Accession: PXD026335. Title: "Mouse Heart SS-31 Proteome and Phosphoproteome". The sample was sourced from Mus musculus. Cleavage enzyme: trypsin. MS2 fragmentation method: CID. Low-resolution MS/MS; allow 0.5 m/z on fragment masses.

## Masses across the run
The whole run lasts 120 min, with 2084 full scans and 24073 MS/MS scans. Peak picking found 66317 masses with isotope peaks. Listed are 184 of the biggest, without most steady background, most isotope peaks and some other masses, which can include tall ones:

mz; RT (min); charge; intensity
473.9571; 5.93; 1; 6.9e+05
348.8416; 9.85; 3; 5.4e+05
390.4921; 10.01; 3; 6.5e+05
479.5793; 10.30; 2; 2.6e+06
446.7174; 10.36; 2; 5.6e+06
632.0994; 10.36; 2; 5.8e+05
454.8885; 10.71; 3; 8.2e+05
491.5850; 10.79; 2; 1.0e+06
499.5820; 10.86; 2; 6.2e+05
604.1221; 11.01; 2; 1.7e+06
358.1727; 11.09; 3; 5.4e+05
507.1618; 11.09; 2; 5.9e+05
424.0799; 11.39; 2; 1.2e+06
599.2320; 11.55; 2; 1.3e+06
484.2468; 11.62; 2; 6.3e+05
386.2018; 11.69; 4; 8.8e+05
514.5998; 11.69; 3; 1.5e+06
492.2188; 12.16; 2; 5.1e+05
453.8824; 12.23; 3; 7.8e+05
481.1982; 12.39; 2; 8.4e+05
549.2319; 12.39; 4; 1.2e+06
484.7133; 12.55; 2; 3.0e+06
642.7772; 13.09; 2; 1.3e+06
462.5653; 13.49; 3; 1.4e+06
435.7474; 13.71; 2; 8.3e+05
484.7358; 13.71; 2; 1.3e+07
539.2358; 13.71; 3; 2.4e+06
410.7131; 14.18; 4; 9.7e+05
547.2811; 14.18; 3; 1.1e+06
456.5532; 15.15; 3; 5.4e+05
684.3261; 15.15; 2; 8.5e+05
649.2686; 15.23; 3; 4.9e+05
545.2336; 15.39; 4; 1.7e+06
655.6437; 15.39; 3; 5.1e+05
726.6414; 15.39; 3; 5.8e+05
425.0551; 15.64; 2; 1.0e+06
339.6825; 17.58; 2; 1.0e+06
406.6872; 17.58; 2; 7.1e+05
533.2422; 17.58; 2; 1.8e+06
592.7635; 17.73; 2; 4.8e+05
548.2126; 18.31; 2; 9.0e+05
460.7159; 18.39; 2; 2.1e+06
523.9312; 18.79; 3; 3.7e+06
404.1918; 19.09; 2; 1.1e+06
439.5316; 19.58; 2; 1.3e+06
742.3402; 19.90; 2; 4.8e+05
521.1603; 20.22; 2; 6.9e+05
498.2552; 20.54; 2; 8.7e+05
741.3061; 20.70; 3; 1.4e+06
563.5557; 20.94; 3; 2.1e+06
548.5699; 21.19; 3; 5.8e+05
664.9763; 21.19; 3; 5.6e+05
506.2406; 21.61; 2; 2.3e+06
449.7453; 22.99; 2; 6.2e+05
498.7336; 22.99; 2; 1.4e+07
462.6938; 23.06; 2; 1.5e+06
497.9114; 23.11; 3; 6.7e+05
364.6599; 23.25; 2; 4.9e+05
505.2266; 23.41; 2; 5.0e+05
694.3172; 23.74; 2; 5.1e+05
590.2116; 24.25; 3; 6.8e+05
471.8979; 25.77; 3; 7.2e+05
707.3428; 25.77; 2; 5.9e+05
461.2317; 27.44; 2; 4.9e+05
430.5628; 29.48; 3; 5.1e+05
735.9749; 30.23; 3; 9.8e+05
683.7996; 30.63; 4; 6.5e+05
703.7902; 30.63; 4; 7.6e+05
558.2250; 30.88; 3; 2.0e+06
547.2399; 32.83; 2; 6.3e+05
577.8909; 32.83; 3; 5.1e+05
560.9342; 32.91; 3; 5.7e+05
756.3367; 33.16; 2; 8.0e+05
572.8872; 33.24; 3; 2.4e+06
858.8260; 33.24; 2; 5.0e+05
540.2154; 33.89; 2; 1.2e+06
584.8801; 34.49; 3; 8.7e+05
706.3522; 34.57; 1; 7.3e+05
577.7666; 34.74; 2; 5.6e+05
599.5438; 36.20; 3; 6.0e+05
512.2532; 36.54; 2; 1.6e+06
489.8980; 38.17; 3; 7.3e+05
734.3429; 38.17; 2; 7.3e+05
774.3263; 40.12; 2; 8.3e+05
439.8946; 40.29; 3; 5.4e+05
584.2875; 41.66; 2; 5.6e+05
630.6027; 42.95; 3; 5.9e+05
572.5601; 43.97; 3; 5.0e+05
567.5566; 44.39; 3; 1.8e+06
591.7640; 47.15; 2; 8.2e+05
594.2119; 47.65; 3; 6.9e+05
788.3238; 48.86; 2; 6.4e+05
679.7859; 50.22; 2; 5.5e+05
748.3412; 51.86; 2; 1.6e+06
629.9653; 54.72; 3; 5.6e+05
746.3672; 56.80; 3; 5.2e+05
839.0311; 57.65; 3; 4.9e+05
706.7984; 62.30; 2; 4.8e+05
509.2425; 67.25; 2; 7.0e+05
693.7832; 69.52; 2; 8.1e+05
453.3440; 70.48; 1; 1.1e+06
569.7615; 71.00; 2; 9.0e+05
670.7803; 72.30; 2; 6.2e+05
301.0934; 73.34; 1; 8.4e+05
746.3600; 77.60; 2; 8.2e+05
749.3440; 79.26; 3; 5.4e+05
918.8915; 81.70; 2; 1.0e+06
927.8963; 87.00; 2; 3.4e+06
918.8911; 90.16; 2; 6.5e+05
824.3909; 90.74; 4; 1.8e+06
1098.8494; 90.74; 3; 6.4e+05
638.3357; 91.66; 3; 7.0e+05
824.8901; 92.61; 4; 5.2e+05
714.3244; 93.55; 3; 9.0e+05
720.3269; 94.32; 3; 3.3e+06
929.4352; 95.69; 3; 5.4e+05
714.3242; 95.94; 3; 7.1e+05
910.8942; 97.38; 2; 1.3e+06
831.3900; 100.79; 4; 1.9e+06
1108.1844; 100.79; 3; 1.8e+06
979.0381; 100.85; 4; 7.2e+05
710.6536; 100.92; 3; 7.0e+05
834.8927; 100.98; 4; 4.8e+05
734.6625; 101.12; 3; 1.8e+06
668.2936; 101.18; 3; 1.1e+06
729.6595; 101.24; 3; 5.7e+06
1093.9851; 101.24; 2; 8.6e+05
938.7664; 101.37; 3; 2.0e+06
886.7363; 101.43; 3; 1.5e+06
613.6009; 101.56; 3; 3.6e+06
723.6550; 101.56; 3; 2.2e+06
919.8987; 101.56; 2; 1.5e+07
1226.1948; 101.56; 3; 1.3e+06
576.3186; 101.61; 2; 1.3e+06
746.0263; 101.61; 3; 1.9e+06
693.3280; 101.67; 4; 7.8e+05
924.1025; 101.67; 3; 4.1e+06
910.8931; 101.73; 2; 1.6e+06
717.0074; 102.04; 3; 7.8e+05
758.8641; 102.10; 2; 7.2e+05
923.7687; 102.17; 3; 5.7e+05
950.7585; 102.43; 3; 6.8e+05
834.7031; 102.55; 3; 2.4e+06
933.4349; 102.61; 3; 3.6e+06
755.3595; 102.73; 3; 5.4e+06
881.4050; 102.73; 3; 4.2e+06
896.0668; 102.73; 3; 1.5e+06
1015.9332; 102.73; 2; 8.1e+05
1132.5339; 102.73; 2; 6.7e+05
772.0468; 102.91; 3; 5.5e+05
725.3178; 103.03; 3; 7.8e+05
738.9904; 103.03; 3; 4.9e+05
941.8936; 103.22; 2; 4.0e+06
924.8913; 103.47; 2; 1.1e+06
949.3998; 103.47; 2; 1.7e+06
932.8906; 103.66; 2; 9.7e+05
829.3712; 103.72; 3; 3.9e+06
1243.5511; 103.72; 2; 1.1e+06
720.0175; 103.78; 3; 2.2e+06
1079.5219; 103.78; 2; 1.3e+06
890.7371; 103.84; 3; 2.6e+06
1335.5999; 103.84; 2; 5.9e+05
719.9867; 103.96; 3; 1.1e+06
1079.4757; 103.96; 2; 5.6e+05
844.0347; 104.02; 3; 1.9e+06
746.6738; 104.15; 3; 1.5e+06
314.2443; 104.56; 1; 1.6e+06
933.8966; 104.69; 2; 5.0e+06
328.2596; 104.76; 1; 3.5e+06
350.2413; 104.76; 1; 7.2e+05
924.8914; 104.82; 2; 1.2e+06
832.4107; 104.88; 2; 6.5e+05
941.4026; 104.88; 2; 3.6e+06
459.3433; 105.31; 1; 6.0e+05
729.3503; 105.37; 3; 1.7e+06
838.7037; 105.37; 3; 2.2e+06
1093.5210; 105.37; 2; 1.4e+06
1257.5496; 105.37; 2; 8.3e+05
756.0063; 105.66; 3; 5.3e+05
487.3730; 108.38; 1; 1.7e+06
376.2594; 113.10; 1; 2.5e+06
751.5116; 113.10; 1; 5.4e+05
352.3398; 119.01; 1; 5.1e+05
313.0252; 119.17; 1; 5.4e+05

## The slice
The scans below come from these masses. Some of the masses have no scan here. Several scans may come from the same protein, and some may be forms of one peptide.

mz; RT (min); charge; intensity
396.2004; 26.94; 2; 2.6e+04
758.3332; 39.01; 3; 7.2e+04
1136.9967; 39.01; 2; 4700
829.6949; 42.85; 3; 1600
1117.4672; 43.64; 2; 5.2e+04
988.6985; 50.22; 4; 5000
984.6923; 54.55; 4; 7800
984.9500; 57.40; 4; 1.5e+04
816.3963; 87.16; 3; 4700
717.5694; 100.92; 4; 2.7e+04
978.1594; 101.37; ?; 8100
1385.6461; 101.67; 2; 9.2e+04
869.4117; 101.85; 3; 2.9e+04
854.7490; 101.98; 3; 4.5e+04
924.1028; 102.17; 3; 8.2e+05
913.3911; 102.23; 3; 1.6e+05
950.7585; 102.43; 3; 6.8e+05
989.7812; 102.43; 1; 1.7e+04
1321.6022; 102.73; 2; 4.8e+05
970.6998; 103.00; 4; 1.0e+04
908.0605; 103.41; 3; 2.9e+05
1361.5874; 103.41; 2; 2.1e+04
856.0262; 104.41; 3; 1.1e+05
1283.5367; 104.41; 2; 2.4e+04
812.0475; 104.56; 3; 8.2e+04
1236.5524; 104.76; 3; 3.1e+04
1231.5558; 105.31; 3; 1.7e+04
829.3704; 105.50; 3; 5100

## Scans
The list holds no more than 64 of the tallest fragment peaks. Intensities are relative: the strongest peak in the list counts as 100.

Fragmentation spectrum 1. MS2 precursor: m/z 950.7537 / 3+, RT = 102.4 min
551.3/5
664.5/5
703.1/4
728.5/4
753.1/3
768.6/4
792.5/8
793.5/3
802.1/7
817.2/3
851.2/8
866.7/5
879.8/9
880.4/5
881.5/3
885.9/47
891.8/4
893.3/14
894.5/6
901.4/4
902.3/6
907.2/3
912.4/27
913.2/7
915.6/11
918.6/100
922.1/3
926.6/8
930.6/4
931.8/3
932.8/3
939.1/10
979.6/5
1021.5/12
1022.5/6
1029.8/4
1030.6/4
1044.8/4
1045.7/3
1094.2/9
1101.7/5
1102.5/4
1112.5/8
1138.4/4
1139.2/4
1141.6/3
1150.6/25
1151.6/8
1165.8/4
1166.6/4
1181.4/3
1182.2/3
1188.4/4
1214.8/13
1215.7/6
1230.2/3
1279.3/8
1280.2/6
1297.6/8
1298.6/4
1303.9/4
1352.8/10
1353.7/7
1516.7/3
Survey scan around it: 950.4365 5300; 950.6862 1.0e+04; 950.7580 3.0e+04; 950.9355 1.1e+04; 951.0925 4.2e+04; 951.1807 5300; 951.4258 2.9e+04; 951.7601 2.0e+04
Interpretation: KRIEGGS[+79.9663]S[+79.9663]NVFSMFEQTQIQEFK
Match confidence: weak, 50%
Not ruled out: KRIEGGS[+79.9663]SNVFS[+79.9663]MFEQTQIQEFK (very weak, 25%); KRIEGGSS[+79.9663]NVFS[+79.9663]MFEQTQIQEFK (very weak, 20%)
The doubt is over which residue is modified.
From: Myosin regulatory light chain 2, ventricular/cardiac muscle isoform (Myl2, P51667)
Annotation for the first candidate: {"918.6": "prec-H3PO4 3+", "1150.6": "y_9 or b_19 2+", "893.3": "y_7", "1214.8": "b_20 2+", "1021.5": "y_8", "915.6": "b_15 2+", "1352.8": "b_22 2+ or y_22-H2O 2+", "1094.2": "b_18 2+", "851.2": "b_14 2+", "1279.3": "b_21 2+", "792.5": "y_6", "1297.6": "y_10", "802.1": "b_14-H3PO4 2+", "1022.5": "y_8 iso1", "866.7": "b_15-H3PO4 2+", "979.6": "b_16 2+", "1101.7": "b_19-H3PO4 2+", "551.3": "y_4", "664.5": "y_5", "1303.9": "b_22-H3PO4 2+", "930.6": "b_16-H3PO4 2+", "1298.6": "y_10 iso1", "1165.8": "b_20-H3PO4 2+", "1188.4": "b_10", "728.5": "b_13-H3PO4 2+", "793.5": "y_6 iso1", "1230.2": "b_21-H3PO4 2+"}

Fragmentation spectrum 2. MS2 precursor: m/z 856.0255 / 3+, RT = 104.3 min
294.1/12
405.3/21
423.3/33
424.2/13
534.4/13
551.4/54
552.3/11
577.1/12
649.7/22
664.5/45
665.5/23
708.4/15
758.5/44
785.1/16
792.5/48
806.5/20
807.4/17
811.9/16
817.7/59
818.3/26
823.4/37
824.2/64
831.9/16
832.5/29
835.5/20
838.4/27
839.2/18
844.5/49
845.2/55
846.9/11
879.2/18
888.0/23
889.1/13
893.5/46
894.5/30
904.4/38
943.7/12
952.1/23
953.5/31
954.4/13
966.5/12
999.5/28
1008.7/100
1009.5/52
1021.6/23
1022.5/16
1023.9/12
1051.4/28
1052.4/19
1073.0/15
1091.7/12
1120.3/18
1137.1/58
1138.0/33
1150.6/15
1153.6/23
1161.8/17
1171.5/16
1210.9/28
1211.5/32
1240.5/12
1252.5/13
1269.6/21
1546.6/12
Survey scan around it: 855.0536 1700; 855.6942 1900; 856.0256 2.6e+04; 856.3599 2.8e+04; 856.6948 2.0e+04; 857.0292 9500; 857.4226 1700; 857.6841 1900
Interpretation: IEGGS[+79.9663]S[+79.9663]NVFSMFEQTQIQEFK
Match confidence: very strong, 98%
From: Myosin regulatory light chain 2, ventricular/cardiac muscle isoform (Myl2, P51667)
Annotation: {"1008.7": "b_17 2+", "1137.1": "b_19 2+", "551.4": "y_4", "792.5": "y_6", "893.5": "y_7", "664.5": "y_5", "758.5": "y_12 2+", "904.4": "b_8", "823.4": "prec-H3PO4 3+", "423.3": "y_3", "953.5": "b_9-H3PO4", "894.5": "y_7 iso1", "999.5": "b_17-H2O 2+", "1210.9": "b_20 2+", "1051.4": "b_9", "665.5": "y_5 iso1", "1021.6": "y_8", "952.1": "b_16 2+", "1153.6": "y_19-H2O 2+", "888.0": "b_15 2+", "649.7": "y_10 2+", "1269.6": "b_11", "405.3": "y_3-H2O", "1052.4": "b_9 iso1", "1161.8": "b_20-H3PO4 2+", "831.9": "y_13 2+", "1171.5": "b_11-H3PO4", "1022.5": "y_8 iso1", "1150.6": "y_9", "534.4": "y_4-NH3", "424.2": "y_3 iso1", "954.4": "b_9-H3PO4 iso1", "1252.5": "b_11-NH3", "552.3": "y_4 iso1"}

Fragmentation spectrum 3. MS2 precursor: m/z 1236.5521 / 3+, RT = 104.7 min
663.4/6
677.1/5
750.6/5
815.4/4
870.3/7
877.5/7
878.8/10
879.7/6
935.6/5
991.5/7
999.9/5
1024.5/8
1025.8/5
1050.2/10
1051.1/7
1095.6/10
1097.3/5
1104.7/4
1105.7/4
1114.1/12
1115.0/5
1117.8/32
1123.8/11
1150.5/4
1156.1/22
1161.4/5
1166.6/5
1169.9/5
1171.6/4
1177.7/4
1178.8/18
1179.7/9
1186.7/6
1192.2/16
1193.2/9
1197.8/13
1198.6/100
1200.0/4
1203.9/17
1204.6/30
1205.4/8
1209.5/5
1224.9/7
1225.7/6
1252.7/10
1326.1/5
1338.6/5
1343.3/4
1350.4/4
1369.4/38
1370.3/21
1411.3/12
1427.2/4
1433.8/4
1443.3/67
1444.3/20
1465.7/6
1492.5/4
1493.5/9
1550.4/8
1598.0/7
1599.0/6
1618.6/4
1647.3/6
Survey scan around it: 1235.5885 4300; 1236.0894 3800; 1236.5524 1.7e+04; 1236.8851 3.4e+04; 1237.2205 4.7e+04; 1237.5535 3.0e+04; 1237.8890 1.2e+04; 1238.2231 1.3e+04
Interpretation: IEGGS[+79.9663]SNVFSM[+15.9949]FEQTQIQEFKEAFTIMDQNR
Match confidence: weak, 50%
Not ruled out: IEGGSS[+79.9663]NVFSM[+15.9949]FEQTQIQEFKEAFTIMDQNR (weak, 45%)
The doubt is over which residue is modified.
From: Myosin regulatory light chain 2, ventricular/cardiac muscle isoform (Myl2, P51667)
Annotation for the first candidate: {"1369.4": "y_22 2+", "1117.8": "y_27 3+", "1156.1": "y_29 3+", "1178.8": "y_19 2+ or b_20 2+", "1203.9": "prec-H3PO4 3+", "1114.1": "y_18 2+", "1050.2": "y_17 2+", "1095.6": "y_9", "1024.5": "y_8", "877.5": "y_7", "663.4": "y_5", "750.6": "y_12 2+", "935.6": "y_15 2+", "1492.5": "y_24 2+"}

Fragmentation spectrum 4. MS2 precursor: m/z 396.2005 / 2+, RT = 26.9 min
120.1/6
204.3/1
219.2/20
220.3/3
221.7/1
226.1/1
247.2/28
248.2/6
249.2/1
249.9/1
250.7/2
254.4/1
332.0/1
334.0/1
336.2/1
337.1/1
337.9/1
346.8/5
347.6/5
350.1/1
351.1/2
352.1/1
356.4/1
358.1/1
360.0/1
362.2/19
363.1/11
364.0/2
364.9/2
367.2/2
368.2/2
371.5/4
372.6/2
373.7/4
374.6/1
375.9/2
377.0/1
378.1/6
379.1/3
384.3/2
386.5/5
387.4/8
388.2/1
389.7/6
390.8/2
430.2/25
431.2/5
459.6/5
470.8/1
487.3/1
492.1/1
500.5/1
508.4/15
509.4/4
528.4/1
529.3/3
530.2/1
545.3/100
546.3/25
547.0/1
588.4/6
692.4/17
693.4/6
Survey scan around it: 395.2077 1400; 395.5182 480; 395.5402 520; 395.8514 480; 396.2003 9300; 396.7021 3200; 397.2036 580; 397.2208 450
Interpretation: VFDPEGK
Match confidence: moderate, 70%
From: Myosin regulatory light chain 2, ventricular/cardiac muscle isoform (Myl2, P51667), if the peptide is right
Annotation: {"545.3": "y_5", "247.2": "b_2", "546.3": "y_5 iso1", "430.2": "y_4", "219.2": "a_2", "362.2": "b_3", "692.4": "y_6", "387.4": "prec-H2O 2+", "120.1": "immonium F", "588.4": "b_5", "693.4": "y_6 iso1", "346.8": "y_6 2+", "431.2": "y_4 iso1"}

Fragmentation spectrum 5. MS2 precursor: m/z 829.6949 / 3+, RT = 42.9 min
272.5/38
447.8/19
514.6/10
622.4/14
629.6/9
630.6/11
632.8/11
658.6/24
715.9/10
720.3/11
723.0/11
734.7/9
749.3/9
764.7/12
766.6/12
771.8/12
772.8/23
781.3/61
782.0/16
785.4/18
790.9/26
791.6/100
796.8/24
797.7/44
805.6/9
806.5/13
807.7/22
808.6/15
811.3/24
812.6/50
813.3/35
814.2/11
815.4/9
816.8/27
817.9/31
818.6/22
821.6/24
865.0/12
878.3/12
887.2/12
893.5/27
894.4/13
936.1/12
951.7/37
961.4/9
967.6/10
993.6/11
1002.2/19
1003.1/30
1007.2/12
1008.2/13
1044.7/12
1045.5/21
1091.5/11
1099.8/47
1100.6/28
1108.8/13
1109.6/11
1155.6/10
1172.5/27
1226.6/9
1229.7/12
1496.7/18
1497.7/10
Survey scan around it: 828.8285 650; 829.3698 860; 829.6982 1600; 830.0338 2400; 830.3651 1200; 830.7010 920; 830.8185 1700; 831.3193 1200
Interpretation: VDGSNLEGGSQQGPS[+79.9663]TPPNTPDPR
Match confidence: weak, 55%
Not ruled out: VDGSNLEGGSQQGPST[+79.9663]PPNTPDPR (very weak, 35%)
The doubt is over which residue is modified.
From: Myozenin-2 (Myoz2, Q9JJW5)
Annotation for the first candidate: {"781.3": "y_15-H3PO4 2+", "812.6": "b_9-NH3", "1099.8": "b_22-H2O 2+ or y_21-H2O 2+", "272.5": "y_2", "951.7": "y_18 2+", "658.6": "y_12 2+", "796.8": "y_7", "1002.2": "b_21-H3PO4 2+", "1008.2": "y_19 2+", "1108.8": "y_21 2+ or b_22 2+", "1229.7": "b_13", "1044.7": "b_11", "887.2": "y_17 2+", "993.6": "b_20-H2O 2+", "749.3": "b_16-H3PO4 2+"}

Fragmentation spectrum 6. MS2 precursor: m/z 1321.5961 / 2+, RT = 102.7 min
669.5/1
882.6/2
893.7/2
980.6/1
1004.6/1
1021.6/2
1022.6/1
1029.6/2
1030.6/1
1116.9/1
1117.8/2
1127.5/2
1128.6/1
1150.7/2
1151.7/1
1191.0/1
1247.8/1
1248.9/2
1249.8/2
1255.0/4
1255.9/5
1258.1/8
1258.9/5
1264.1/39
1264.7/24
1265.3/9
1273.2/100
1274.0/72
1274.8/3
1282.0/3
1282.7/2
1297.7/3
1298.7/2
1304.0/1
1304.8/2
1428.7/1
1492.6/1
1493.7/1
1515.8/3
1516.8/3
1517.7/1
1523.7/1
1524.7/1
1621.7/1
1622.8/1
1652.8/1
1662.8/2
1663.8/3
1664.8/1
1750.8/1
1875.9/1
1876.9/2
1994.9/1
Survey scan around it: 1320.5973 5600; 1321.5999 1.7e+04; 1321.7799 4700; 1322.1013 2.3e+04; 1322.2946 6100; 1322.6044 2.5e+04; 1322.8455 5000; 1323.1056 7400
Interpretation: RIEGGSS[+79.9663]NVFSMFEQTQIQEFK
Match confidence: weak, 50%
Not ruled out: RIEGGS[+79.9663]SNVFSMFEQTQIQEFK (weak, 40%)
The doubt is over which residue is modified.
From: Myosin regulatory light chain 2, ventricular/cardiac muscle isoform (Myl2, P51667)
Annotation for the first candidate: {"1515.8": "y_12", "1663.8": "y_13 iso1", "1516.8": "y_12 iso1", "1297.7": "y_10", "1662.8": "y_13", "1127.5": "b_10", "1029.6": "b_10-H3PO4", "1298.7": "y_10 iso1", "882.6": "b_9-H3PO4", "1021.6": "y_8", "1128.6": "b_10 iso1", "1030.6": "b_10-H3PO4 iso1", "1622.8": "b_14 iso1", "1523.7": "b_14-H3PO4", "1524.7": "b_14-H3PO4 iso1", "1621.7": "b_14", "1493.7": "b_13 iso1", "1022.6": "y_8 iso1", "1492.6": "b_13"}

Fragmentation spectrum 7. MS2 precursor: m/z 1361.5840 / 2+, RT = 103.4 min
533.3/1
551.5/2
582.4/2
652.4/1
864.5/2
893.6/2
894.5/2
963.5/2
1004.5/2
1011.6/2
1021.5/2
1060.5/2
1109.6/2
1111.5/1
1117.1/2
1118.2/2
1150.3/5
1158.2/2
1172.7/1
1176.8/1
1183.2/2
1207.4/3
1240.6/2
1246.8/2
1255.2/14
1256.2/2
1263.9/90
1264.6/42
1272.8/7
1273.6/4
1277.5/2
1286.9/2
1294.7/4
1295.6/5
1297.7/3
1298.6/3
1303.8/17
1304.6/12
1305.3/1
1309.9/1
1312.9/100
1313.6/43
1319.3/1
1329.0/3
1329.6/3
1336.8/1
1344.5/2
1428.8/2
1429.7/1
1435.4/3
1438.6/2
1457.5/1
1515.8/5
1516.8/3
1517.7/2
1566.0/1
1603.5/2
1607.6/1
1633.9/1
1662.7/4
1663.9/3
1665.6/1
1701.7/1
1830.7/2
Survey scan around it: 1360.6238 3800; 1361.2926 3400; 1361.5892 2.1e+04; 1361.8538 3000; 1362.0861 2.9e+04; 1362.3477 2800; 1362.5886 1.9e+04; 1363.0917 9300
Relative to scan 2, the neutral mass is about 156.10 Da heavier. The peaks in common include that scan's y_4. Shifted by that mass: that scan's b_8 to 1060.5 (b_9 here), b_9 to 1207.4 (b_10 here).
Interpretation: RIEGGS[+79.9663]S[+79.9663]NVFSMFEQTQIQEFK
Match confidence: strong, 90%
From: Myosin regulatory light chain 2, ventricular/cardiac muscle isoform (Myl2, P51667)
Annotation: {"1312.9": "prec-H3PO4 2+", "1515.8": "y_12", "1294.7": "b_11", "1662.7": "y_13", "1297.7": "y_10", "1298.6": "y_10 iso1", "1516.8": "y_12 iso1", "1663.9": "y_13 iso1", "1207.4": "b_10", "551.5": "y_4", "1428.8": "y_11", "1060.5": "b_9", "1109.6": "b_10-H3PO4", "582.4": "b_6-H3PO4", "1429.7": "y_11 iso1"}

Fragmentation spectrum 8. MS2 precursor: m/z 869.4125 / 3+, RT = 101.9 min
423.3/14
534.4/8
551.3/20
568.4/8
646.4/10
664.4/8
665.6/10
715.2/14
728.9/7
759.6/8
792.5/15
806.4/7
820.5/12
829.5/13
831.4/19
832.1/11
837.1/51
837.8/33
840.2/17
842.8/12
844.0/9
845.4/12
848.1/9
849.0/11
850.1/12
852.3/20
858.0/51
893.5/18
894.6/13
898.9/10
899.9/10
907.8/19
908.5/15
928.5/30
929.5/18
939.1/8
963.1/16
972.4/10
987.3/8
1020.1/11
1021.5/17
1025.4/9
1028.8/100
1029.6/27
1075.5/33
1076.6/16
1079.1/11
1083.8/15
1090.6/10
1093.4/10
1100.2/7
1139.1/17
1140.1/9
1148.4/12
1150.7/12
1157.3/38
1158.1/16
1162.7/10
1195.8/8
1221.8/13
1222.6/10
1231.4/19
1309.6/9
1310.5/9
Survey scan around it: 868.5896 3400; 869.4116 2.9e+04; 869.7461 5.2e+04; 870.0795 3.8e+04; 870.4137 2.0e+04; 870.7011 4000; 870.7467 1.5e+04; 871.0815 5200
Compared with scan 2, the neutral mass is about 40.16 Da heavier. Recurring here: scan 2's y_3, y_4, y_5, y_6, y_7, y_8 and y_9. Moved by the same mass, divided by the ion's charge: scan 2's b_11 to 1309.6 (b_12 here), b_17 2+ to 1028.8 (b_18 2+ here), b_19 2+ to 1157.3 (b_20 2+ here).
Interpretation: [+27.9949]-RIEGGSSNVFSM[+15.9949]FEQTQIQEFK
Match confidence: strong, 85%
From: Myosin regulatory light chain 2, ventricular/cardiac muscle isoform (Myl2, P51667)
Annotation: {"1028.8": "b_18 2+", "1157.3": "b_20 2+", "1075.5": "b_10", "928.5": "b_9", "551.3": "y_4", "893.5": "y_7", "929.5": "b_9 iso1", "1021.5": "y_8", "840.2": "y_13 2+", "1076.6": "b_10 iso1", "963.1": "b_17-H2O 2+", "792.5": "y_6", "423.3": "y_3", "829.5": "b_8", "894.6": "y_7 iso1", "1150.7": "y_9", "1162.7": "b_11", "898.9": "b_16-H2O 2+", "1090.6": "y_19 2+", "646.4": "y_5-H2O or b_12-H2O 2+", "1309.6": "b_12", "1310.5": "b_12 iso1", "664.4": "y_5", "534.4": "y_4-NH3", "728.9": "b_13 2+"}

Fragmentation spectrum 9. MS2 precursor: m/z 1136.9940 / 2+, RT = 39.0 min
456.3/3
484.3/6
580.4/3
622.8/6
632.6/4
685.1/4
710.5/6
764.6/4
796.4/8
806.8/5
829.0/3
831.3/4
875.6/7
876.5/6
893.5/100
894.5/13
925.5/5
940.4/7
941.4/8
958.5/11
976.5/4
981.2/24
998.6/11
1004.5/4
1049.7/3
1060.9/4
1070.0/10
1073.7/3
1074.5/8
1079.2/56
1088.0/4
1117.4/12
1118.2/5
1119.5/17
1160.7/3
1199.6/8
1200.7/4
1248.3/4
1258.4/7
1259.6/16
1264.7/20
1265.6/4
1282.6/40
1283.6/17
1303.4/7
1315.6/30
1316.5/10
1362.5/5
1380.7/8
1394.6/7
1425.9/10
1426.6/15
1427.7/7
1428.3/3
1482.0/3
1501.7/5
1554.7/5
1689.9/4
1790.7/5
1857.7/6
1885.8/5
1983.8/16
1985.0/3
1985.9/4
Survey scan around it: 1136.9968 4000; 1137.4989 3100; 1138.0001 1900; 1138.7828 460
Interpretation: GSNLEGGSQQGPST[+79.9663]PPNTPDPR
Match confidence: strong, 85%
From: Myozenin-2 (Myoz2, Q9JJW5)
Annotation: {"893.5": "y_8", "1282.6": "b_14-H3PO4", "1315.6": "y_12", "1283.6": "b_14-H3PO4 iso1", "1983.8": "b_20-H2O", "1426.6": "y_13-NH3", "894.5": "y_8 iso1", "958.5": "b_10", "1316.5": "y_12 iso1", "796.4": "y_7", "941.4": "b_10-NH3", "1074.5": "y_9", "1380.7": "b_14", "1199.6": "b_13", "875.6": "y_8-H2O", "940.4": "b_10-H2O", "1427.7": "y_13-NH3 iso1", "1362.5": "b_14-H2O", "1554.7": "y_14-NH3", "976.5": "y_9-H3PO4", "1200.7": "b_13 iso1", "1160.7": "y_11-H3PO4"}

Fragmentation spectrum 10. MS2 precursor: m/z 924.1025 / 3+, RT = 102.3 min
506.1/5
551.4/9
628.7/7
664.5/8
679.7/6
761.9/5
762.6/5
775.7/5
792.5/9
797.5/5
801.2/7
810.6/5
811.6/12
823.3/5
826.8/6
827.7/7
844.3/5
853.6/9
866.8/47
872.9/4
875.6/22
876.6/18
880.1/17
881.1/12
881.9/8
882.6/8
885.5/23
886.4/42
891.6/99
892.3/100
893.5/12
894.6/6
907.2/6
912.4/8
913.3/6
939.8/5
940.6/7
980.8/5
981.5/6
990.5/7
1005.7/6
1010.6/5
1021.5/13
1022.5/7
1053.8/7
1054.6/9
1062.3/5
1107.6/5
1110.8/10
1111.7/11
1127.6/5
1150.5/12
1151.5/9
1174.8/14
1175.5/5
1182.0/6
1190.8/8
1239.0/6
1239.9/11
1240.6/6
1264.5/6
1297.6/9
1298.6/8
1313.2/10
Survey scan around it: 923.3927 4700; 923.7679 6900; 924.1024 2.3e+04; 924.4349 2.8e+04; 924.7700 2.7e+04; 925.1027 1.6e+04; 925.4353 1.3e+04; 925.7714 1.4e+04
Compared with scan 2, the neutral mass is about 204.23 Da heavier. Shared peaks include that scan's y_4, y_5, y_6, y_8 and y_9. Moved by the same mass, divided by the ion's charge: scan 2's b_17 2+ to 1110.8 (b_19 2+ here).
Interpretation: KRIEGGSSNVFS[+79.9663]MFEQTQIQEFK
Match confidence: weak, 50%
Not ruled out: KRIEGGS[+79.9663]SNVFSMFEQTQIQEFK (very weak, 25%); KRIEGGSS[+79.9663]NVFSMFEQTQIQEFK (very weak, 20%)
The doubt is over which residue is modified.
From: Myosin regulatory light chain 2, ventricular/cardiac muscle isoform (Myl2, P51667)
Annotation for the first candidate: {"891.6": "prec-H3PO4 3+", "866.8": "b_15-H2O 2+ or b_15-NH3 2+", "1174.8": "b_20 2+", "1021.5": "y_8", "1150.5": "y_9", "1110.8": "b_19 2+", "1297.6": "y_10", "551.4": "y_4", "1151.5": "y_9 iso1", "792.5": "y_6", "664.5": "y_5", "912.4": "b_9-NH3 or y_14-H2O 2+", "1298.6": "y_10 iso1", "1022.5": "y_8 iso1", "1010.6": "b_10-H2O", "761.9": "b_14-H3PO4 2+", "797.5": "b_8-H2O", "1175.5": "b_11"}

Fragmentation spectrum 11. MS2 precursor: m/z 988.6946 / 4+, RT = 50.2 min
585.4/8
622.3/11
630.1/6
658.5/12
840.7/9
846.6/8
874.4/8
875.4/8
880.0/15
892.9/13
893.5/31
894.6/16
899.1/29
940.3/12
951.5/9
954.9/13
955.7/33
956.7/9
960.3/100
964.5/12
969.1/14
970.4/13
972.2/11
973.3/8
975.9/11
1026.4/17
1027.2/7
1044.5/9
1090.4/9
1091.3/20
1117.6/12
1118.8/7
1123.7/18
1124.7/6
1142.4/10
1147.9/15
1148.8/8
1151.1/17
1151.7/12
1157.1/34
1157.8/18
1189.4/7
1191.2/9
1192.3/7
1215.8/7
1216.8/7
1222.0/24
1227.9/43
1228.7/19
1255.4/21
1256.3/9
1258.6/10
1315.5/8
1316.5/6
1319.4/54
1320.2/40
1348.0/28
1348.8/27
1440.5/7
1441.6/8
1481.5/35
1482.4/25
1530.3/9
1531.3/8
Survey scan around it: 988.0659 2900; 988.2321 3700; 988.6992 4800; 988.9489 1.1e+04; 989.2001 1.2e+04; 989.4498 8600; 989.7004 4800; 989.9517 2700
Interpretation: AQINHNIAM[+15.9949]QN[+0.9840]GRVDGSNLEGGSQQGPST[+79.9663]PPNTPDPR
Match confidence: very weak, 30%
Not ruled out: AQIN[+0.9840]HNIAM[+15.9949]QNGRVDGSNLEGGSQQGPST[+79.9663]PPNTPDPR (very weak, 10%); AQINHN[+0.9840]IAM[+15.9949]QNGRVDGSNLEGGSQQGPST[+79.9663]PPNTPDPR (very weak, 10%)
From: Myozenin-2 (Myoz2, Q9JJW5), if the peptide is right
Annotation for the first candidate: {"960.3": "b_28 3+", "1319.4": "b_25 2+", "1227.9": "b_35 3+", "1481.5": "b_29-H3PO4 2+", "1157.1": "b_33 3+", "893.5": "y_8", "899.1": "b_26 3+", "1348.0": "b_26 2+", "1255.4": "b_24 2+", "1026.4": "b_19 2+", "894.6": "y_8 iso1", "880.0": "b_25 3+", "1147.9": "b_22 2+", "658.5": "y_12 2+", "964.5": "prec-H3PO4 4+", "1258.6": "y_11", "1090.4": "b_20 2+", "840.7": "b_15 2+", "1530.3": "b_29 2+", "1191.2": "b_23 2+", "951.5": "y_18 2+", "1315.5": "y_12", "875.4": "y_8-H2O", "585.4": "y_5", "1189.4": "b_34 3+", "630.1": "y_11 2+", "1316.5": "y_12 iso1"}

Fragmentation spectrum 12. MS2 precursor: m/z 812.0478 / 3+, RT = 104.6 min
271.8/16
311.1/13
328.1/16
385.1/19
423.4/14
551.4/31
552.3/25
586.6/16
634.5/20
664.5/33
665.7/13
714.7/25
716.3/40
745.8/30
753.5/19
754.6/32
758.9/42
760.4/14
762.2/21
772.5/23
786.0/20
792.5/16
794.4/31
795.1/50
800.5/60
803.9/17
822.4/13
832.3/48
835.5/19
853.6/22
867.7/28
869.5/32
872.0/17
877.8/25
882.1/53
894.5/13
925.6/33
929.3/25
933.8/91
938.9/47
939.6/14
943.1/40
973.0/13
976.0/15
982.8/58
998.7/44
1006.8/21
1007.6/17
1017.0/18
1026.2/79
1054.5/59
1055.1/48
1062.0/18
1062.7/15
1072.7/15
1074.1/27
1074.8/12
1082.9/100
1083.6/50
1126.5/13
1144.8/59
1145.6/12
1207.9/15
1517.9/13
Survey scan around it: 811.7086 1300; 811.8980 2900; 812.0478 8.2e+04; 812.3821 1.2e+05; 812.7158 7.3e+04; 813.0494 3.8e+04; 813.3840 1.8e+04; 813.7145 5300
Compared with scan 2, the neutral mass is about 131.93 Da lighter. The peaks in common include that scan's y_3, y_4, y_5, y_6 and y_13 2+. Moved by the same mass, divided by the ion's charge: that scan's b_8 to 772.5, b_20 2+ to 1144.8.
Interpretation: [+27.9949]-IEGGSSNVFSMFEQTQIQEFK
Match confidence: strong, 90%
From: Myosin regulatory light chain 2, ventricular/cardiac muscle isoform (Myl2, P51667)
Annotation: {"1082.9": "y_19 2+", "1054.5": "y_18 2+", "1144.8": "b_20 2+", "832.3": "y_13 2+", "938.9": "y_15 2+", "664.5": "y_5", "551.4": "y_4", "772.5": "b_8", "1006.8": "b_18 2+", "385.1": "b_4", "1062.0": "b_19-H2O 2+", "792.5": "y_6", "328.1": "b_3", "423.4": "y_3", "973.0": "y_16-H2O 2+", "665.7": "y_5 iso1"}

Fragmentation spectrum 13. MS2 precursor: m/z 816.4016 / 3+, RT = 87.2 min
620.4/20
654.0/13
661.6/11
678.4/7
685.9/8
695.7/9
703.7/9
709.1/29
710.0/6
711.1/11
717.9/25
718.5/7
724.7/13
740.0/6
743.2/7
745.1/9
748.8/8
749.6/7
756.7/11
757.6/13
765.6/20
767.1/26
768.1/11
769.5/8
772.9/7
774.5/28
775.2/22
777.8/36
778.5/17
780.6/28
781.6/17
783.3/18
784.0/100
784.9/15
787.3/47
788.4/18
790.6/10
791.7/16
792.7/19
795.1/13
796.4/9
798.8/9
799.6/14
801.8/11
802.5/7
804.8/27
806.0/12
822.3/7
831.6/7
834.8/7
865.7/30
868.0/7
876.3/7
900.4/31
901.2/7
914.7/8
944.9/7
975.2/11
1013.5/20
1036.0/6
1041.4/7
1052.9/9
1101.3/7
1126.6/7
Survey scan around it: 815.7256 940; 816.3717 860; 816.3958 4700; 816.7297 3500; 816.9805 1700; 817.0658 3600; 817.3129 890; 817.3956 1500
Interpretation: VENNHLVQSAQTLLLS[+79.9663]PC[+57.0215]TSR
Match confidence: strong, 90%
From: Alpha-protein kinase 3 (Alpk3, Q924C5)
Annotation: {"784.0": "prec-H3PO4 3+", "787.3": "y_6", "900.4": "y_7", "865.7": "b_16-H3PO4 2+", "774.5": "b_14 2+", "717.9": "b_13 2+", "1013.5": "y_8", "620.4": "y_5", "788.4": "y_6 iso1", "757.6": "y_13 2+", "661.6": "b_12 2+", "914.7": "b_16 2+", "1126.6": "y_9", "678.4": "y_11 2+"}

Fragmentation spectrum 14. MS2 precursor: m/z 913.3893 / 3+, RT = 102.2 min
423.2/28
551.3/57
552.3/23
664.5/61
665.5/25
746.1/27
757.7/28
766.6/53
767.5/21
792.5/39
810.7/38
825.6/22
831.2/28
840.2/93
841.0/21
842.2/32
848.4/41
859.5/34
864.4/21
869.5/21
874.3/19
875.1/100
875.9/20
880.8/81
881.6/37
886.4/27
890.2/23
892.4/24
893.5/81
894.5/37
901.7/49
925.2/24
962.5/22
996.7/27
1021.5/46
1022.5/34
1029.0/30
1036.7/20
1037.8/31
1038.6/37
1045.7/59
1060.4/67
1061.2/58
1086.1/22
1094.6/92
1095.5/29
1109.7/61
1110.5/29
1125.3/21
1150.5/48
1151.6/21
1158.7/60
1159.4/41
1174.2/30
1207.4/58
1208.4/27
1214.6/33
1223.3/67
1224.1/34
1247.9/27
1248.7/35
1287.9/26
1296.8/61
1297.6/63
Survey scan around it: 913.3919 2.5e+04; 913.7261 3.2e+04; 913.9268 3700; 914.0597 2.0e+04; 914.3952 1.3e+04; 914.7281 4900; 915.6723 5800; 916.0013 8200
Compared with scan 7, the neutral mass is about 15.99 Da heavier. Shared peaks include that scan's b_9, b_10, y_4 and y_10.
Interpretation: RIEGGS[+79.9663]S[+79.9663]NVFSM[+15.9949]FEQTQIQEFK
Match confidence: moderate, 75%
Not ruled out: RIEGGS[+79.9663]SNVFS[+79.9663]M[+15.9949]FEQTQIQEFK (very weak, 15%); RIEGGSS[+79.9663]NVFS[+79.9663]M[+15.9949]FEQTQIQEFK (very weak, 10%)
The doubt is over which residue is modified.
From: Myosin regulatory light chain 2, ventricular/cardiac muscle isoform (Myl2, P51667)
Annotation for the first candidate: {"840.2": "y_13 2+", "1094.6": "b_18 2+", "880.8": "prec-H3PO4 3+", "893.5": "y_7", "1060.4": "b_9", "1223.3": "b_20 2+", "1297.6": "y_10", "664.5": "y_5", "1109.7": "b_19-H3PO4 2+", "1296.8": "b_21 2+", "1158.7": "b_19 2+", "1045.7": "b_18-H3PO4 2+", "1207.4": "b_10", "551.3": "y_4", "766.6": "y_12 2+", "1150.5": "y_9", "1021.5": "y_8", "792.5": "y_6", "894.5": "y_7 iso1", "859.5": "b_14 2+", "1022.5": "y_8 iso1", "1037.8": "b_17 2+", "1174.2": "b_20-H3PO4 2+", "423.2": "y_3", "1247.9": "b_21-H3PO4 2+", "746.1": "b_13-H3PO4 2+", "1208.4": "b_10 iso1", "665.5": "y_5 iso1", "925.2": "b_16-H3PO4 2+", "552.3": "y_4 iso1", "962.5": "b_9-H3PO4", "1151.6": "y_9 iso1", "874.3": "b_15-H3PO4 2+"}

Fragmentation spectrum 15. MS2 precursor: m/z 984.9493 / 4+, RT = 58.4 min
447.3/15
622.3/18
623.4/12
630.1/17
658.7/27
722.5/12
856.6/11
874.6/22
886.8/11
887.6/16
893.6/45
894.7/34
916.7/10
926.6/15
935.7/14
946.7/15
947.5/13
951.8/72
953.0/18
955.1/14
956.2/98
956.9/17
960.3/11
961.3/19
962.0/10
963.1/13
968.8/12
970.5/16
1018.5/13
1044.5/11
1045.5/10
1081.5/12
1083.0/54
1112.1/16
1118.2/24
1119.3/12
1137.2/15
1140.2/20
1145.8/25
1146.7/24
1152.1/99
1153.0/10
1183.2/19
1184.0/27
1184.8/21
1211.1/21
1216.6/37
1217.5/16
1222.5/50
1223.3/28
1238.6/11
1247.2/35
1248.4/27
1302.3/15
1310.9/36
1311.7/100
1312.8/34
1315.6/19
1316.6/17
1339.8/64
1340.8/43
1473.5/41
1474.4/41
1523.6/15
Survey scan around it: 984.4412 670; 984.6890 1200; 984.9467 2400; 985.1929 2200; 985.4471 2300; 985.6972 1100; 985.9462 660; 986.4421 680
Interpretation: AQINHNIAMQN[+0.9840]GRVDGSNLEGGSQQGPS[+79.9663]TPPNTPDPR at M+1
Match confidence: very weak, 30%
Not ruled out: AQIN[+0.9840]HNIAMQNGRVDGSNLEGGSQQGPS[+79.9663]TPPNTPDPR at M+1 (very weak, 15%); AQINHN[+0.9840]IAMQNGRVDGSNLEGGSQQGPS[+79.9663]TPPNTPDPR at M+1 (very weak, 15%); AQINHNIAMQNGRVDGSN[+0.9840]LEGGSQQGPS[+79.9663]TPPNTPDPR at M+1 (very weak, 10%)
From: Myozenin-2 (Myoz2, Q9JJW5), if the peptide is right
Annotation for the first candidate: {"951.8": "y_18 2+", "1339.8": "b_26 2+", "1222.5": "b_35 3+", "893.6": "y_8 or b_26 3+", "1473.5": "b_29-H3PO4 2+", "1310.9": "b_25 2+", "1247.2": "b_24 2+", "1184.0": "b_34 3+", "1145.8": "y_23-H3PO4 2+ or b_33-H2O 3+", "1118.2": "b_32 3+", "874.6": "b_25 3+", "1315.6": "y_12", "1183.2": "b_23 2+", "1316.6": "y_12 iso1", "1137.2": "y_22 2+", "447.3": "y_8 2+", "960.3": "prec-H3PO4 4+"}

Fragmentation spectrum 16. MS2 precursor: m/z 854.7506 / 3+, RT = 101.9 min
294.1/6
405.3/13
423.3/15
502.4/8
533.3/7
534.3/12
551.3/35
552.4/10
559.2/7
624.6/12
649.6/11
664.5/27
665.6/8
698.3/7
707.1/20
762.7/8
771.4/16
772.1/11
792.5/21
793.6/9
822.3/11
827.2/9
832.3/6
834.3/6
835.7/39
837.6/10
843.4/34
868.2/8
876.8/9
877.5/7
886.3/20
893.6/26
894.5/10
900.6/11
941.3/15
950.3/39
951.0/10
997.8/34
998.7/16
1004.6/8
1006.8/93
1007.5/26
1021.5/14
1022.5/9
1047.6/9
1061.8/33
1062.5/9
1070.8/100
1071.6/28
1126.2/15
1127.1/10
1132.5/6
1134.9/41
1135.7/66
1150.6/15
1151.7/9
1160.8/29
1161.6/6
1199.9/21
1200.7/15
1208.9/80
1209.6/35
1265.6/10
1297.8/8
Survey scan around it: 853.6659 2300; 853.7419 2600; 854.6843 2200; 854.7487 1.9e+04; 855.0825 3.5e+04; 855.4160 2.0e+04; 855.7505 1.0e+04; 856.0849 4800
Relative to scan 7, the neutral mass is about 159.92 Da lighter. Shared peaks include scan 7's y_4 and y_10. Moved by the same mass: that scan's b_9 to 900.6, b_10 to 1047.6.
Interpretation: RIEGGSSNVFSMFEQTQIQEFK
Match confidence: very strong, 99%
From: Myosin regulatory light chain 2, ventricular/cardiac muscle isoform (Myl2, P51667)
Annotation: {"1070.8": "b_19 2+", "1006.8": "b_18 2+", "1208.9": "b_21 2+", "1134.9": "b_20 2+", "835.7": "b_15 2+", "950.3": "b_17 2+", "551.3": "y_4", "997.8": "b_18-H2O 2+", "1061.8": "b_19-H2O 2+", "664.5": "y_5", "893.6": "y_7", "1199.9": "b_21-H2O 2+", "792.5": "y_6", "886.3": "b_16 2+", "707.1": "b_13 2+", "771.4": "b_14 2+", "423.3": "y_3", "1150.6": "y_9", "1126.2": "b_20-H2O 2+", "1021.5": "y_8", "405.3": "y_3-H2O", "534.3": "y_4-NH3", "624.6": "b_12-H2O 2+", "649.6": "y_10 2+", "900.6": "b_9", "894.5": "y_7 iso1", "1265.6": "b_12", "552.4": "y_4 iso1", "793.6": "y_6 iso1", "1022.5": "y_8 iso1", "1047.6": "b_10", "1151.7": "y_9 iso1", "1297.8": "y_10", "1004.6": "y_8-NH3", "665.6": "y_5 iso1", "762.7": "b_14-H2O 2+", "533.3": "y_4-H2O", "1132.5": "y_9-H2O", "832.3": "y_13 2+"}

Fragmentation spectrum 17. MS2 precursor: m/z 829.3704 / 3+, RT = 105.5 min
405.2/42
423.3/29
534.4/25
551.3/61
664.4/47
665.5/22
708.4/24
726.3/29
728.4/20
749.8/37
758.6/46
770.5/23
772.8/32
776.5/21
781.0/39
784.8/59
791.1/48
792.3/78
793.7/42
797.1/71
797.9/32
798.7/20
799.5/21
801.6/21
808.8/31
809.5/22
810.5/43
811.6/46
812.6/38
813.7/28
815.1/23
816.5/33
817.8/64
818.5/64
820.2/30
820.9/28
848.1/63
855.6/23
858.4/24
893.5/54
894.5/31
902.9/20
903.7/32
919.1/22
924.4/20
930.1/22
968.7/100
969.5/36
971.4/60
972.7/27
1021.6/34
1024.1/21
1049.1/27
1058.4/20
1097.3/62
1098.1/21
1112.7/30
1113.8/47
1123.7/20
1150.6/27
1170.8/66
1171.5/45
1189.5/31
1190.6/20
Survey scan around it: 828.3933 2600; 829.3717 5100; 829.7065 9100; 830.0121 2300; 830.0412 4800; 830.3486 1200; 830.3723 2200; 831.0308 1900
Relative to scan 2, the neutral mass is about 79.97 Da lighter. Recurring here: scan 2's y_3, y_4, y_5, y_6, y_7, y_8, y_9 and y_12 2+. Shifted by that mass, divided by the ion's charge: that scan's b_9 to 971.4, b_11 to 1189.5, b_15 2+ to 848.1, b_17 2+ to 968.7, b_19 2+ to 1097.3.
Interpretation: IEGGSS[+79.9663]NVFSMFEQTQIQEFK
Match confidence: weak, 55%
Not ruled out: IEGGS[+79.9663]SNVFSMFEQTQIQEFK (weak, 45%)
The doubt is over which residue is modified.
From: Myosin regulatory light chain 2, ventricular/cardiac muscle isoform (Myl2, P51667)
Annotation for the first candidate: {"968.7": "b_17 2+", "792.3": "y_6", "797.1": "prec-H3PO4 3+", "1170.8": "b_20 2+", "848.1": "b_15 2+", "1097.3": "b_19 2+", "551.3": "y_4", "971.4": "b_9", "893.5": "y_7", "664.4": "y_5", "758.6": "y_12 2+", "1021.6": "y_8", "1189.5": "b_11", "894.5": "y_7 iso1", "423.3": "y_3", "726.3": "b_8-H3PO4", "1150.6": "y_9", "534.4": "y_4-NH3", "665.5": "y_5 iso1", "1190.6": "b_11 iso1", "1058.4": "b_10", "902.9": "b_16-H2O 2+"}

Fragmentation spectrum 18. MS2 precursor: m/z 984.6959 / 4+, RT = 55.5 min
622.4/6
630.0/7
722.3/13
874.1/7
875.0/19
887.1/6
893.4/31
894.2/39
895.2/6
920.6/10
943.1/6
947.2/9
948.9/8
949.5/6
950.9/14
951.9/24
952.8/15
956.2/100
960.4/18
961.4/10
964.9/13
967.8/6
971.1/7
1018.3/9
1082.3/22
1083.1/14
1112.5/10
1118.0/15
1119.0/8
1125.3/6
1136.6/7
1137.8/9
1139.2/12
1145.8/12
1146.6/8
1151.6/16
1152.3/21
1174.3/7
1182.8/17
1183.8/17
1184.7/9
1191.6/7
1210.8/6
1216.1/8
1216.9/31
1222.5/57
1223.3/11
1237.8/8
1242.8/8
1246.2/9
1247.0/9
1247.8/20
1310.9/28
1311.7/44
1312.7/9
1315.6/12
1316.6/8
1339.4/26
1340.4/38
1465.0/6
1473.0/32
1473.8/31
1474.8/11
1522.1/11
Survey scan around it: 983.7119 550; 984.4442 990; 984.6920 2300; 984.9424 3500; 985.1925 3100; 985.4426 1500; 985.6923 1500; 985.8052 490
Interpretation: no reliable match

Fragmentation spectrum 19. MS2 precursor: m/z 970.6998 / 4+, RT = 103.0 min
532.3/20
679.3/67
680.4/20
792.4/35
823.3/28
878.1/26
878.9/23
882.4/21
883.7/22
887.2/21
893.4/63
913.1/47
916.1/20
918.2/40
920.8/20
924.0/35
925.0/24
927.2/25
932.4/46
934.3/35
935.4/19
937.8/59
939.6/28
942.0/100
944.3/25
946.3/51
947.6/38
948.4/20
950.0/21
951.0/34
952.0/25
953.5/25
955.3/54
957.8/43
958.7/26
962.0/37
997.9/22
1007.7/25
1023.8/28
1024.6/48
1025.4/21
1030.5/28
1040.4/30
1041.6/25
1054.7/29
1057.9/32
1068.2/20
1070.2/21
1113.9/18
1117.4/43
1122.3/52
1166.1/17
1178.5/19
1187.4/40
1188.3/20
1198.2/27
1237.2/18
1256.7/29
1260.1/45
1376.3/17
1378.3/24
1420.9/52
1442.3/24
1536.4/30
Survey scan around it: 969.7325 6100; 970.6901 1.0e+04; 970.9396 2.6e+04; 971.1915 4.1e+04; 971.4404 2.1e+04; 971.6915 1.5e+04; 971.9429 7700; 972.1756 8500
Interpretation: RIEGGSS[+79.9663]NVFSM[+15.9949]FEQTQIQEFKEAFTIM[+15.9949]DQNR
Match confidence: weak, 40%
Not ruled out: RIEGGS[+79.9663]SNVFSM[+15.9949]FEQTQIQEFKEAFTIM[+15.9949]DQNR (weak, 40%); RIEGGSSNVFS[+79.9663]M[+15.9949]FEQTQIQEFKEAFTIM[+15.9949]DQNR (very weak, 10%)
The doubt is over which residue is modified.
From: Myosin regulatory light chain 2, ventricular/cardiac muscle isoform (Myl2, P51667)
Annotation for the first candidate: {"679.3": "y_5", "893.4": "y_7", "1420.9": "b_24 2+", "1122.3": "y_18 2+", "946.3": "prec-H3PO4 4+", "1260.1": "y_20 2+", "947.6": "b_24 3+", "792.4": "y_6", "934.3": "b_16 2+", "924.0": "b_23 3+", "1057.9": "y_17 2+", "1040.4": "y_8", "1054.7": "b_18 2+", "1256.7": "b_21 2+", "1041.6": "y_8 iso1", "1007.7": "y_16 2+", "883.7": "b_15 2+ or y_21-H2O 3+", "997.9": "b_17 2+", "882.4": "b_9-H3PO4", "532.3": "y_4", "680.4": "y_5 iso1", "1376.3": "b_23-H2O 2+"}

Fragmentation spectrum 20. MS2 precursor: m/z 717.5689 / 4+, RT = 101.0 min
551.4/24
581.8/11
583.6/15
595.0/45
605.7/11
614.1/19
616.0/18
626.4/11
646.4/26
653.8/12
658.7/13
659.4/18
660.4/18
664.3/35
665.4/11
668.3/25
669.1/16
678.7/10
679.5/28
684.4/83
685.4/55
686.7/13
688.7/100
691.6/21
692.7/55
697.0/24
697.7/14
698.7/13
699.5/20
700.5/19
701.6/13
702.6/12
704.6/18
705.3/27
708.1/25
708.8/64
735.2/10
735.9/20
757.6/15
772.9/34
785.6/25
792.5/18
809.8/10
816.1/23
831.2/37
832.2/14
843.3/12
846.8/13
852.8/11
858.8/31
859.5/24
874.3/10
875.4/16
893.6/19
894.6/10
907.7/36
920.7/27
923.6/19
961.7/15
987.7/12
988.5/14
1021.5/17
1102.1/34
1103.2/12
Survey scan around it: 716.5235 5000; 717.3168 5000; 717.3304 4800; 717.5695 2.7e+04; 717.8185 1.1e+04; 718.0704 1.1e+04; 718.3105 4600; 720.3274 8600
Interpretation: KRIEGGS[+79.9663]S[+79.9663]NVFSM[+15.9949]FEQTQIQEFK at M+1
Match confidence: moderate, 65%
Not ruled out: KRIEGGSS[+79.9663]NVFS[+79.9663]M[+15.9949]FEQTQIQEFK at M+1 (very weak, 10%); KRIEGGS[+79.9663]SNVFS[+79.9663]M[+15.9949]FEQTQIQEFK at M+1 (very weak, 10%)
The doubt is over which residue is modified.
From: Myosin regulatory light chain 2, ventricular/cardiac muscle isoform (Myl2, P51667)
Annotation for the first candidate: {"692.7": "prec-H3PO4 4+", "595.0": "b_10 2+", "664.3": "y_5", "772.9": "b_19 3+", "1102.1": "b_18 2+", "858.8": "b_14 2+ or b_21 3+", "668.3": "b_11 2+", "785.6": "b_13 2+", "551.4": "y_4", "923.6": "b_15 2+", "893.6": "y_7", "792.5": "y_6", "1021.5": "y_8", "987.7": "b_16 2+", "665.4": "y_5 iso1", "894.6": "y_7 iso1"}

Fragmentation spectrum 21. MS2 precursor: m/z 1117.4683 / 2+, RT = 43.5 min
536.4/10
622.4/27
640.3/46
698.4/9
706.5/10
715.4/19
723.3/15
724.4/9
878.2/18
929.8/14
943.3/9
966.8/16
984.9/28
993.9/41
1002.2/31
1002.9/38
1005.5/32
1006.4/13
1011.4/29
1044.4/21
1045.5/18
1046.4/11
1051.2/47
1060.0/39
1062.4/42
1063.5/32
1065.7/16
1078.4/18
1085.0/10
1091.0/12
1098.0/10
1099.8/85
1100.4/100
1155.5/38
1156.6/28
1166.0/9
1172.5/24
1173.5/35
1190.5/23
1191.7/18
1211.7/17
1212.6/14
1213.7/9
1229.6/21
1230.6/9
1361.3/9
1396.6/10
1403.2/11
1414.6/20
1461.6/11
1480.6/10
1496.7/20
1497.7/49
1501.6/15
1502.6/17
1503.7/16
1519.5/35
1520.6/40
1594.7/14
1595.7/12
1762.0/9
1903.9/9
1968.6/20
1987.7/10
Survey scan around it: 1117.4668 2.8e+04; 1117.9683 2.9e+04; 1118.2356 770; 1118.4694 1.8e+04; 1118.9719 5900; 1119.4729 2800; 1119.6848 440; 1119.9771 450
Interpretation: VDGSNLEGGSQQGPST[+79.9663]PPNTPD
Match confidence: moderate, 75%
Not ruled out: VDGSNLEGGSQQGPS[+79.9663]TPPNTPD (very weak, 10%)
The doubt is over which residue is modified.
From: Myozenin-2 (Myoz2, Q9JJW5)
Annotation for the first candidate: {"640.3": "y_6", "1062.4": "y_10", "1520.6": "y_15 iso1", "1155.5": "b_12-NH3", "1519.5": "y_15", "1173.5": "y_11-NH3", "1063.5": "y_10 iso1", "1005.5": "y_9", "1156.6": "b_12-NH3 iso1", "1172.5": "b_12 or y_11-H2O", "1190.5": "y_11", "1229.6": "b_13", "1044.4": "b_11 or y_10-H2O", "1496.7": "b_16-H3PO4", "715.4": "b_7", "1191.7": "y_11 iso1", "1502.6": "y_15-NH3", "1503.7": "y_15-NH3 iso1", "1501.6": "y_15-H2O", "723.3": "y_7-H3PO4", "1594.7": "b_16", "1006.4": "y_9 iso1", "1595.7": "b_16 iso1", "1396.6": "b_15-NH3", "698.4": "b_7-NH3", "1230.6": "b_13 iso1"}

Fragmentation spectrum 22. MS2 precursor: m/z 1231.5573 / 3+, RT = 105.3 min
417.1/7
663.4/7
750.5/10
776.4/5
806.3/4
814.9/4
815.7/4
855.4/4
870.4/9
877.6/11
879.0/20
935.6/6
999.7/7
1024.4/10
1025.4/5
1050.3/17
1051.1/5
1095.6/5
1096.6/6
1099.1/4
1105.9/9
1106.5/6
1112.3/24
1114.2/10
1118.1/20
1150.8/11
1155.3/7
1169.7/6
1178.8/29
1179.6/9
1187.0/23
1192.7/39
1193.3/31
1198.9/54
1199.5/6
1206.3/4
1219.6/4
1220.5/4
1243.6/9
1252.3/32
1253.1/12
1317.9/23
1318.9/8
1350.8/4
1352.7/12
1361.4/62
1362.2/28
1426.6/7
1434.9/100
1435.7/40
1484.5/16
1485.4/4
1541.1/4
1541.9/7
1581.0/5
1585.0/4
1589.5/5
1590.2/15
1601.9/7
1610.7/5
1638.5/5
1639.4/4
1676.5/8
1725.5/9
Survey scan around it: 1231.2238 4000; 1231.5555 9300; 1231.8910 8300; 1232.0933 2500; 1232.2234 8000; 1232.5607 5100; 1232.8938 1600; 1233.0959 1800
Interpretation: IEGGS[+79.9663]SNVFSMFEQTQIQEFKEAFTIMDQNR at M+1
Match confidence: weak, 60%
Not ruled out: IEGGSS[+79.9663]NVFSMFEQTQIQEFKEAFTIMDQNR at M+1 (very weak, 35%)
The doubt is over which residue is modified.
From: Myosin regulatory light chain 2, ventricular/cardiac muscle isoform (Myl2, P51667)
Annotation for the first candidate: {"1434.9": "y_23 2+", "1361.4": "y_22 2+", "1198.9": "prec-H3PO4 3+", "1252.3": "y_20 2+", "1178.8": "y_19 2+", "1317.9": "y_21 2+", "879.0": "y_21 3+ or y_14 2+", "1118.1": "y_29-H3PO4 3+", "1050.3": "y_17 2+", "1484.5": "y_24 2+", "1352.7": "y_11", "877.6": "y_7", "1150.8": "y_29 3+", "1114.2": "y_18 2+", "750.5": "y_12 2+", "1024.4": "y_8", "1243.6": "y_20-NH3 2+ or y_20-H2O 2+", "1725.5": "y_29 2+", "1676.5": "y_29-H3PO4 2+", "417.1": "y_3", "663.4": "y_5", "999.7": "y_16 2+", "1169.7": "y_19-H2O 2+", "935.6": "y_15 2+", "1095.6": "y_9", "1610.7": "y_13-H2O", "1025.4": "y_8 iso1", "776.4": "y_6", "1581.0": "b_27 2+", "1638.5": "b_28 2+", "1589.5": "b_28-H3PO4 2+", "1585.0": "y_26 2+", "806.3": "b_8-H2O", "814.9": "y_13 2+"}

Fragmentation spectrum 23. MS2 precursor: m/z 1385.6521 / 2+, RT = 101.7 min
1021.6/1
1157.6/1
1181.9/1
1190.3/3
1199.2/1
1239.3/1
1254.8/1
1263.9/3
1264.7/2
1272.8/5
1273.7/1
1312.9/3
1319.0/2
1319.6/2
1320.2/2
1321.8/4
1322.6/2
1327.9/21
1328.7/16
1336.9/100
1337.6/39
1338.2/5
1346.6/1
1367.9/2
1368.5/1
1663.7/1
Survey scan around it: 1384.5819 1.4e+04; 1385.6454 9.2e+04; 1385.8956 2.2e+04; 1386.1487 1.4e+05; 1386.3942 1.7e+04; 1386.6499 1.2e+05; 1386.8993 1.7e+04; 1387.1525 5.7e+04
Interpretation: KRIEGGSS[+79.9663]NVFSMFEQTQIQEFK
Match confidence: very weak, 20%
Not ruled out: KRIEGGS[+79.9663]SNVFSMFEQTQIQEFK (very weak, 20%); KRIEGGSSNVFS[+79.9663]MFEQTQIQEFK (very weak, 15%)
The doubt is over which residue is modified.
From: Myosin regulatory light chain 2, ventricular/cardiac muscle isoform (Myl2, P51667), if the peptide is right
Annotation for the first candidate: {"1336.9": "prec-H3PO4 2+", "1272.8": "y_22-H3PO4 2+", "1321.8": "y_22 2+", "1190.3": "b_21-H3PO4 2+", "1263.9": "b_22-H3PO4 2+", "1157.6": "b_11-H3PO4"}

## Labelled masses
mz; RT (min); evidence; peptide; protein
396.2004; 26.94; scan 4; VFDPEGK (uncertain); Myl2, if the peptide is right
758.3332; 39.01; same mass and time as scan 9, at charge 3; GSNLEGGSQQGPST[+79.9663]PPNTPDPR; Myoz2
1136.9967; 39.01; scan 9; GSNLEGGSQQGPST[+79.9663]PPNTPDPR; Myoz2
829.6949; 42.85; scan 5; VDGSNLEGGSQQGPS[+79.9663]TPPNTPDPR (site uncertain); Myoz2
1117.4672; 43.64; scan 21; VDGSNLEGGSQQGPST[+79.9663]PPNTPD (site uncertain); Myoz2
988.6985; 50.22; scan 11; AQINHNIAM[+15.9949]QN[+0.9840]GRVDGSNLEGGSQQGPST[+79.9663]PPNTPDPR (only a guess); Myoz2, if the peptide is right
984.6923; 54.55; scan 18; no label; -
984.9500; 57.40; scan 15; AQINHNIAMQN[+0.9840]GRVDGSNLEGGSQQGPS[+79.9663]TPPNTPDPR at M+1 (only a guess); Myoz2, if the peptide is right
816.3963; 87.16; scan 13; VENNHLVQSAQTLLLS[+79.9663]PC[+57.0215]TSR; Alpk3
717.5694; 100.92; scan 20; KRIEGGS[+79.9663]S[+79.9663]NVFSM[+15.9949]FEQTQIQEFK at M+1 (site uncertain); Myl2
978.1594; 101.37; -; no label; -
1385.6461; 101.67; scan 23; KRIEGGSS[+79.9663]NVFSMFEQTQIQEFK (only a guess); Myl2, if the peptide is right
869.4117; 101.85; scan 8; [+27.9949]-RIEGGSSNVFSM[+15.9949]FEQTQIQEFK; Myl2
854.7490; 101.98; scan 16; RIEGGSSNVFSMFEQTQIQEFK; Myl2
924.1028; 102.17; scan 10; KRIEGGSSNVFS[+79.9663]MFEQTQIQEFK (site uncertain); Myl2
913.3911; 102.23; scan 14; RIEGGS[+79.9663]S[+79.9663]NVFSM[+15.9949]FEQTQIQEFK (site uncertain); Myl2
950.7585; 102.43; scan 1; KRIEGGS[+79.9663]S[+79.9663]NVFSMFEQTQIQEFK (site uncertain); Myl2
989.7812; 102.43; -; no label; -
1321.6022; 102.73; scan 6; RIEGGSS[+79.9663]NVFSMFEQTQIQEFK (site uncertain); Myl2
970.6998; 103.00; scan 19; RIEGGSS[+79.9663]NVFSM[+15.9949]FEQTQIQEFKEAFTIM[+15.9949]DQNR (site uncertain); Myl2
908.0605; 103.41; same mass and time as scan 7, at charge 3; RIEGGS[+79.9663]S[+79.9663]NVFSMFEQTQIQEFK; Myl2
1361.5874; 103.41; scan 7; RIEGGS[+79.9663]S[+79.9663]NVFSMFEQTQIQEFK; Myl2
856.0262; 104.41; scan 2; IEGGS[+79.9663]S[+79.9663]NVFSMFEQTQIQEFK; Myl2
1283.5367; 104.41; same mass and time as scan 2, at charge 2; IEGGS[+79.9663]S[+79.9663]NVFSMFEQTQIQEFK; Myl2
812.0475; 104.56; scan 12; [+27.9949]-IEGGSSNVFSMFEQTQIQEFK; Myl2
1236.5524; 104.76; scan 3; IEGGS[+79.9663]SNVFSM[+15.9949]FEQTQIQEFKEAFTIMDQNR (site uncertain); Myl2
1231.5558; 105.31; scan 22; IEGGS[+79.9663]SNVFSMFEQTQIQEFKEAFTIMDQNR at M+1 (site uncertain); Myl2
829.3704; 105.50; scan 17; IEGGSS[+79.9663]NVFSMFEQTQIQEFK (site uncertain); Myl2

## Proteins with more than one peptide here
- Scans 1, 2, 3, 6, 7, 8, 10, 12, 14, 16, 17, 19, 20 and 22: 5 peptides of Myosin regulatory light chain 2, ventricular/cardiac muscle isoform (Myl2, P51667). These scans cover residues 8-40 of its 166 residues. Scans 4 and 23 may belong here too.
- Scans 5, 9 and 21: 3 peptides of Myozenin-2 (Myoz2, Q9JJW5). These scans cover residues 92-115 of its 264 residues. Scans 11 and 15 may belong here too.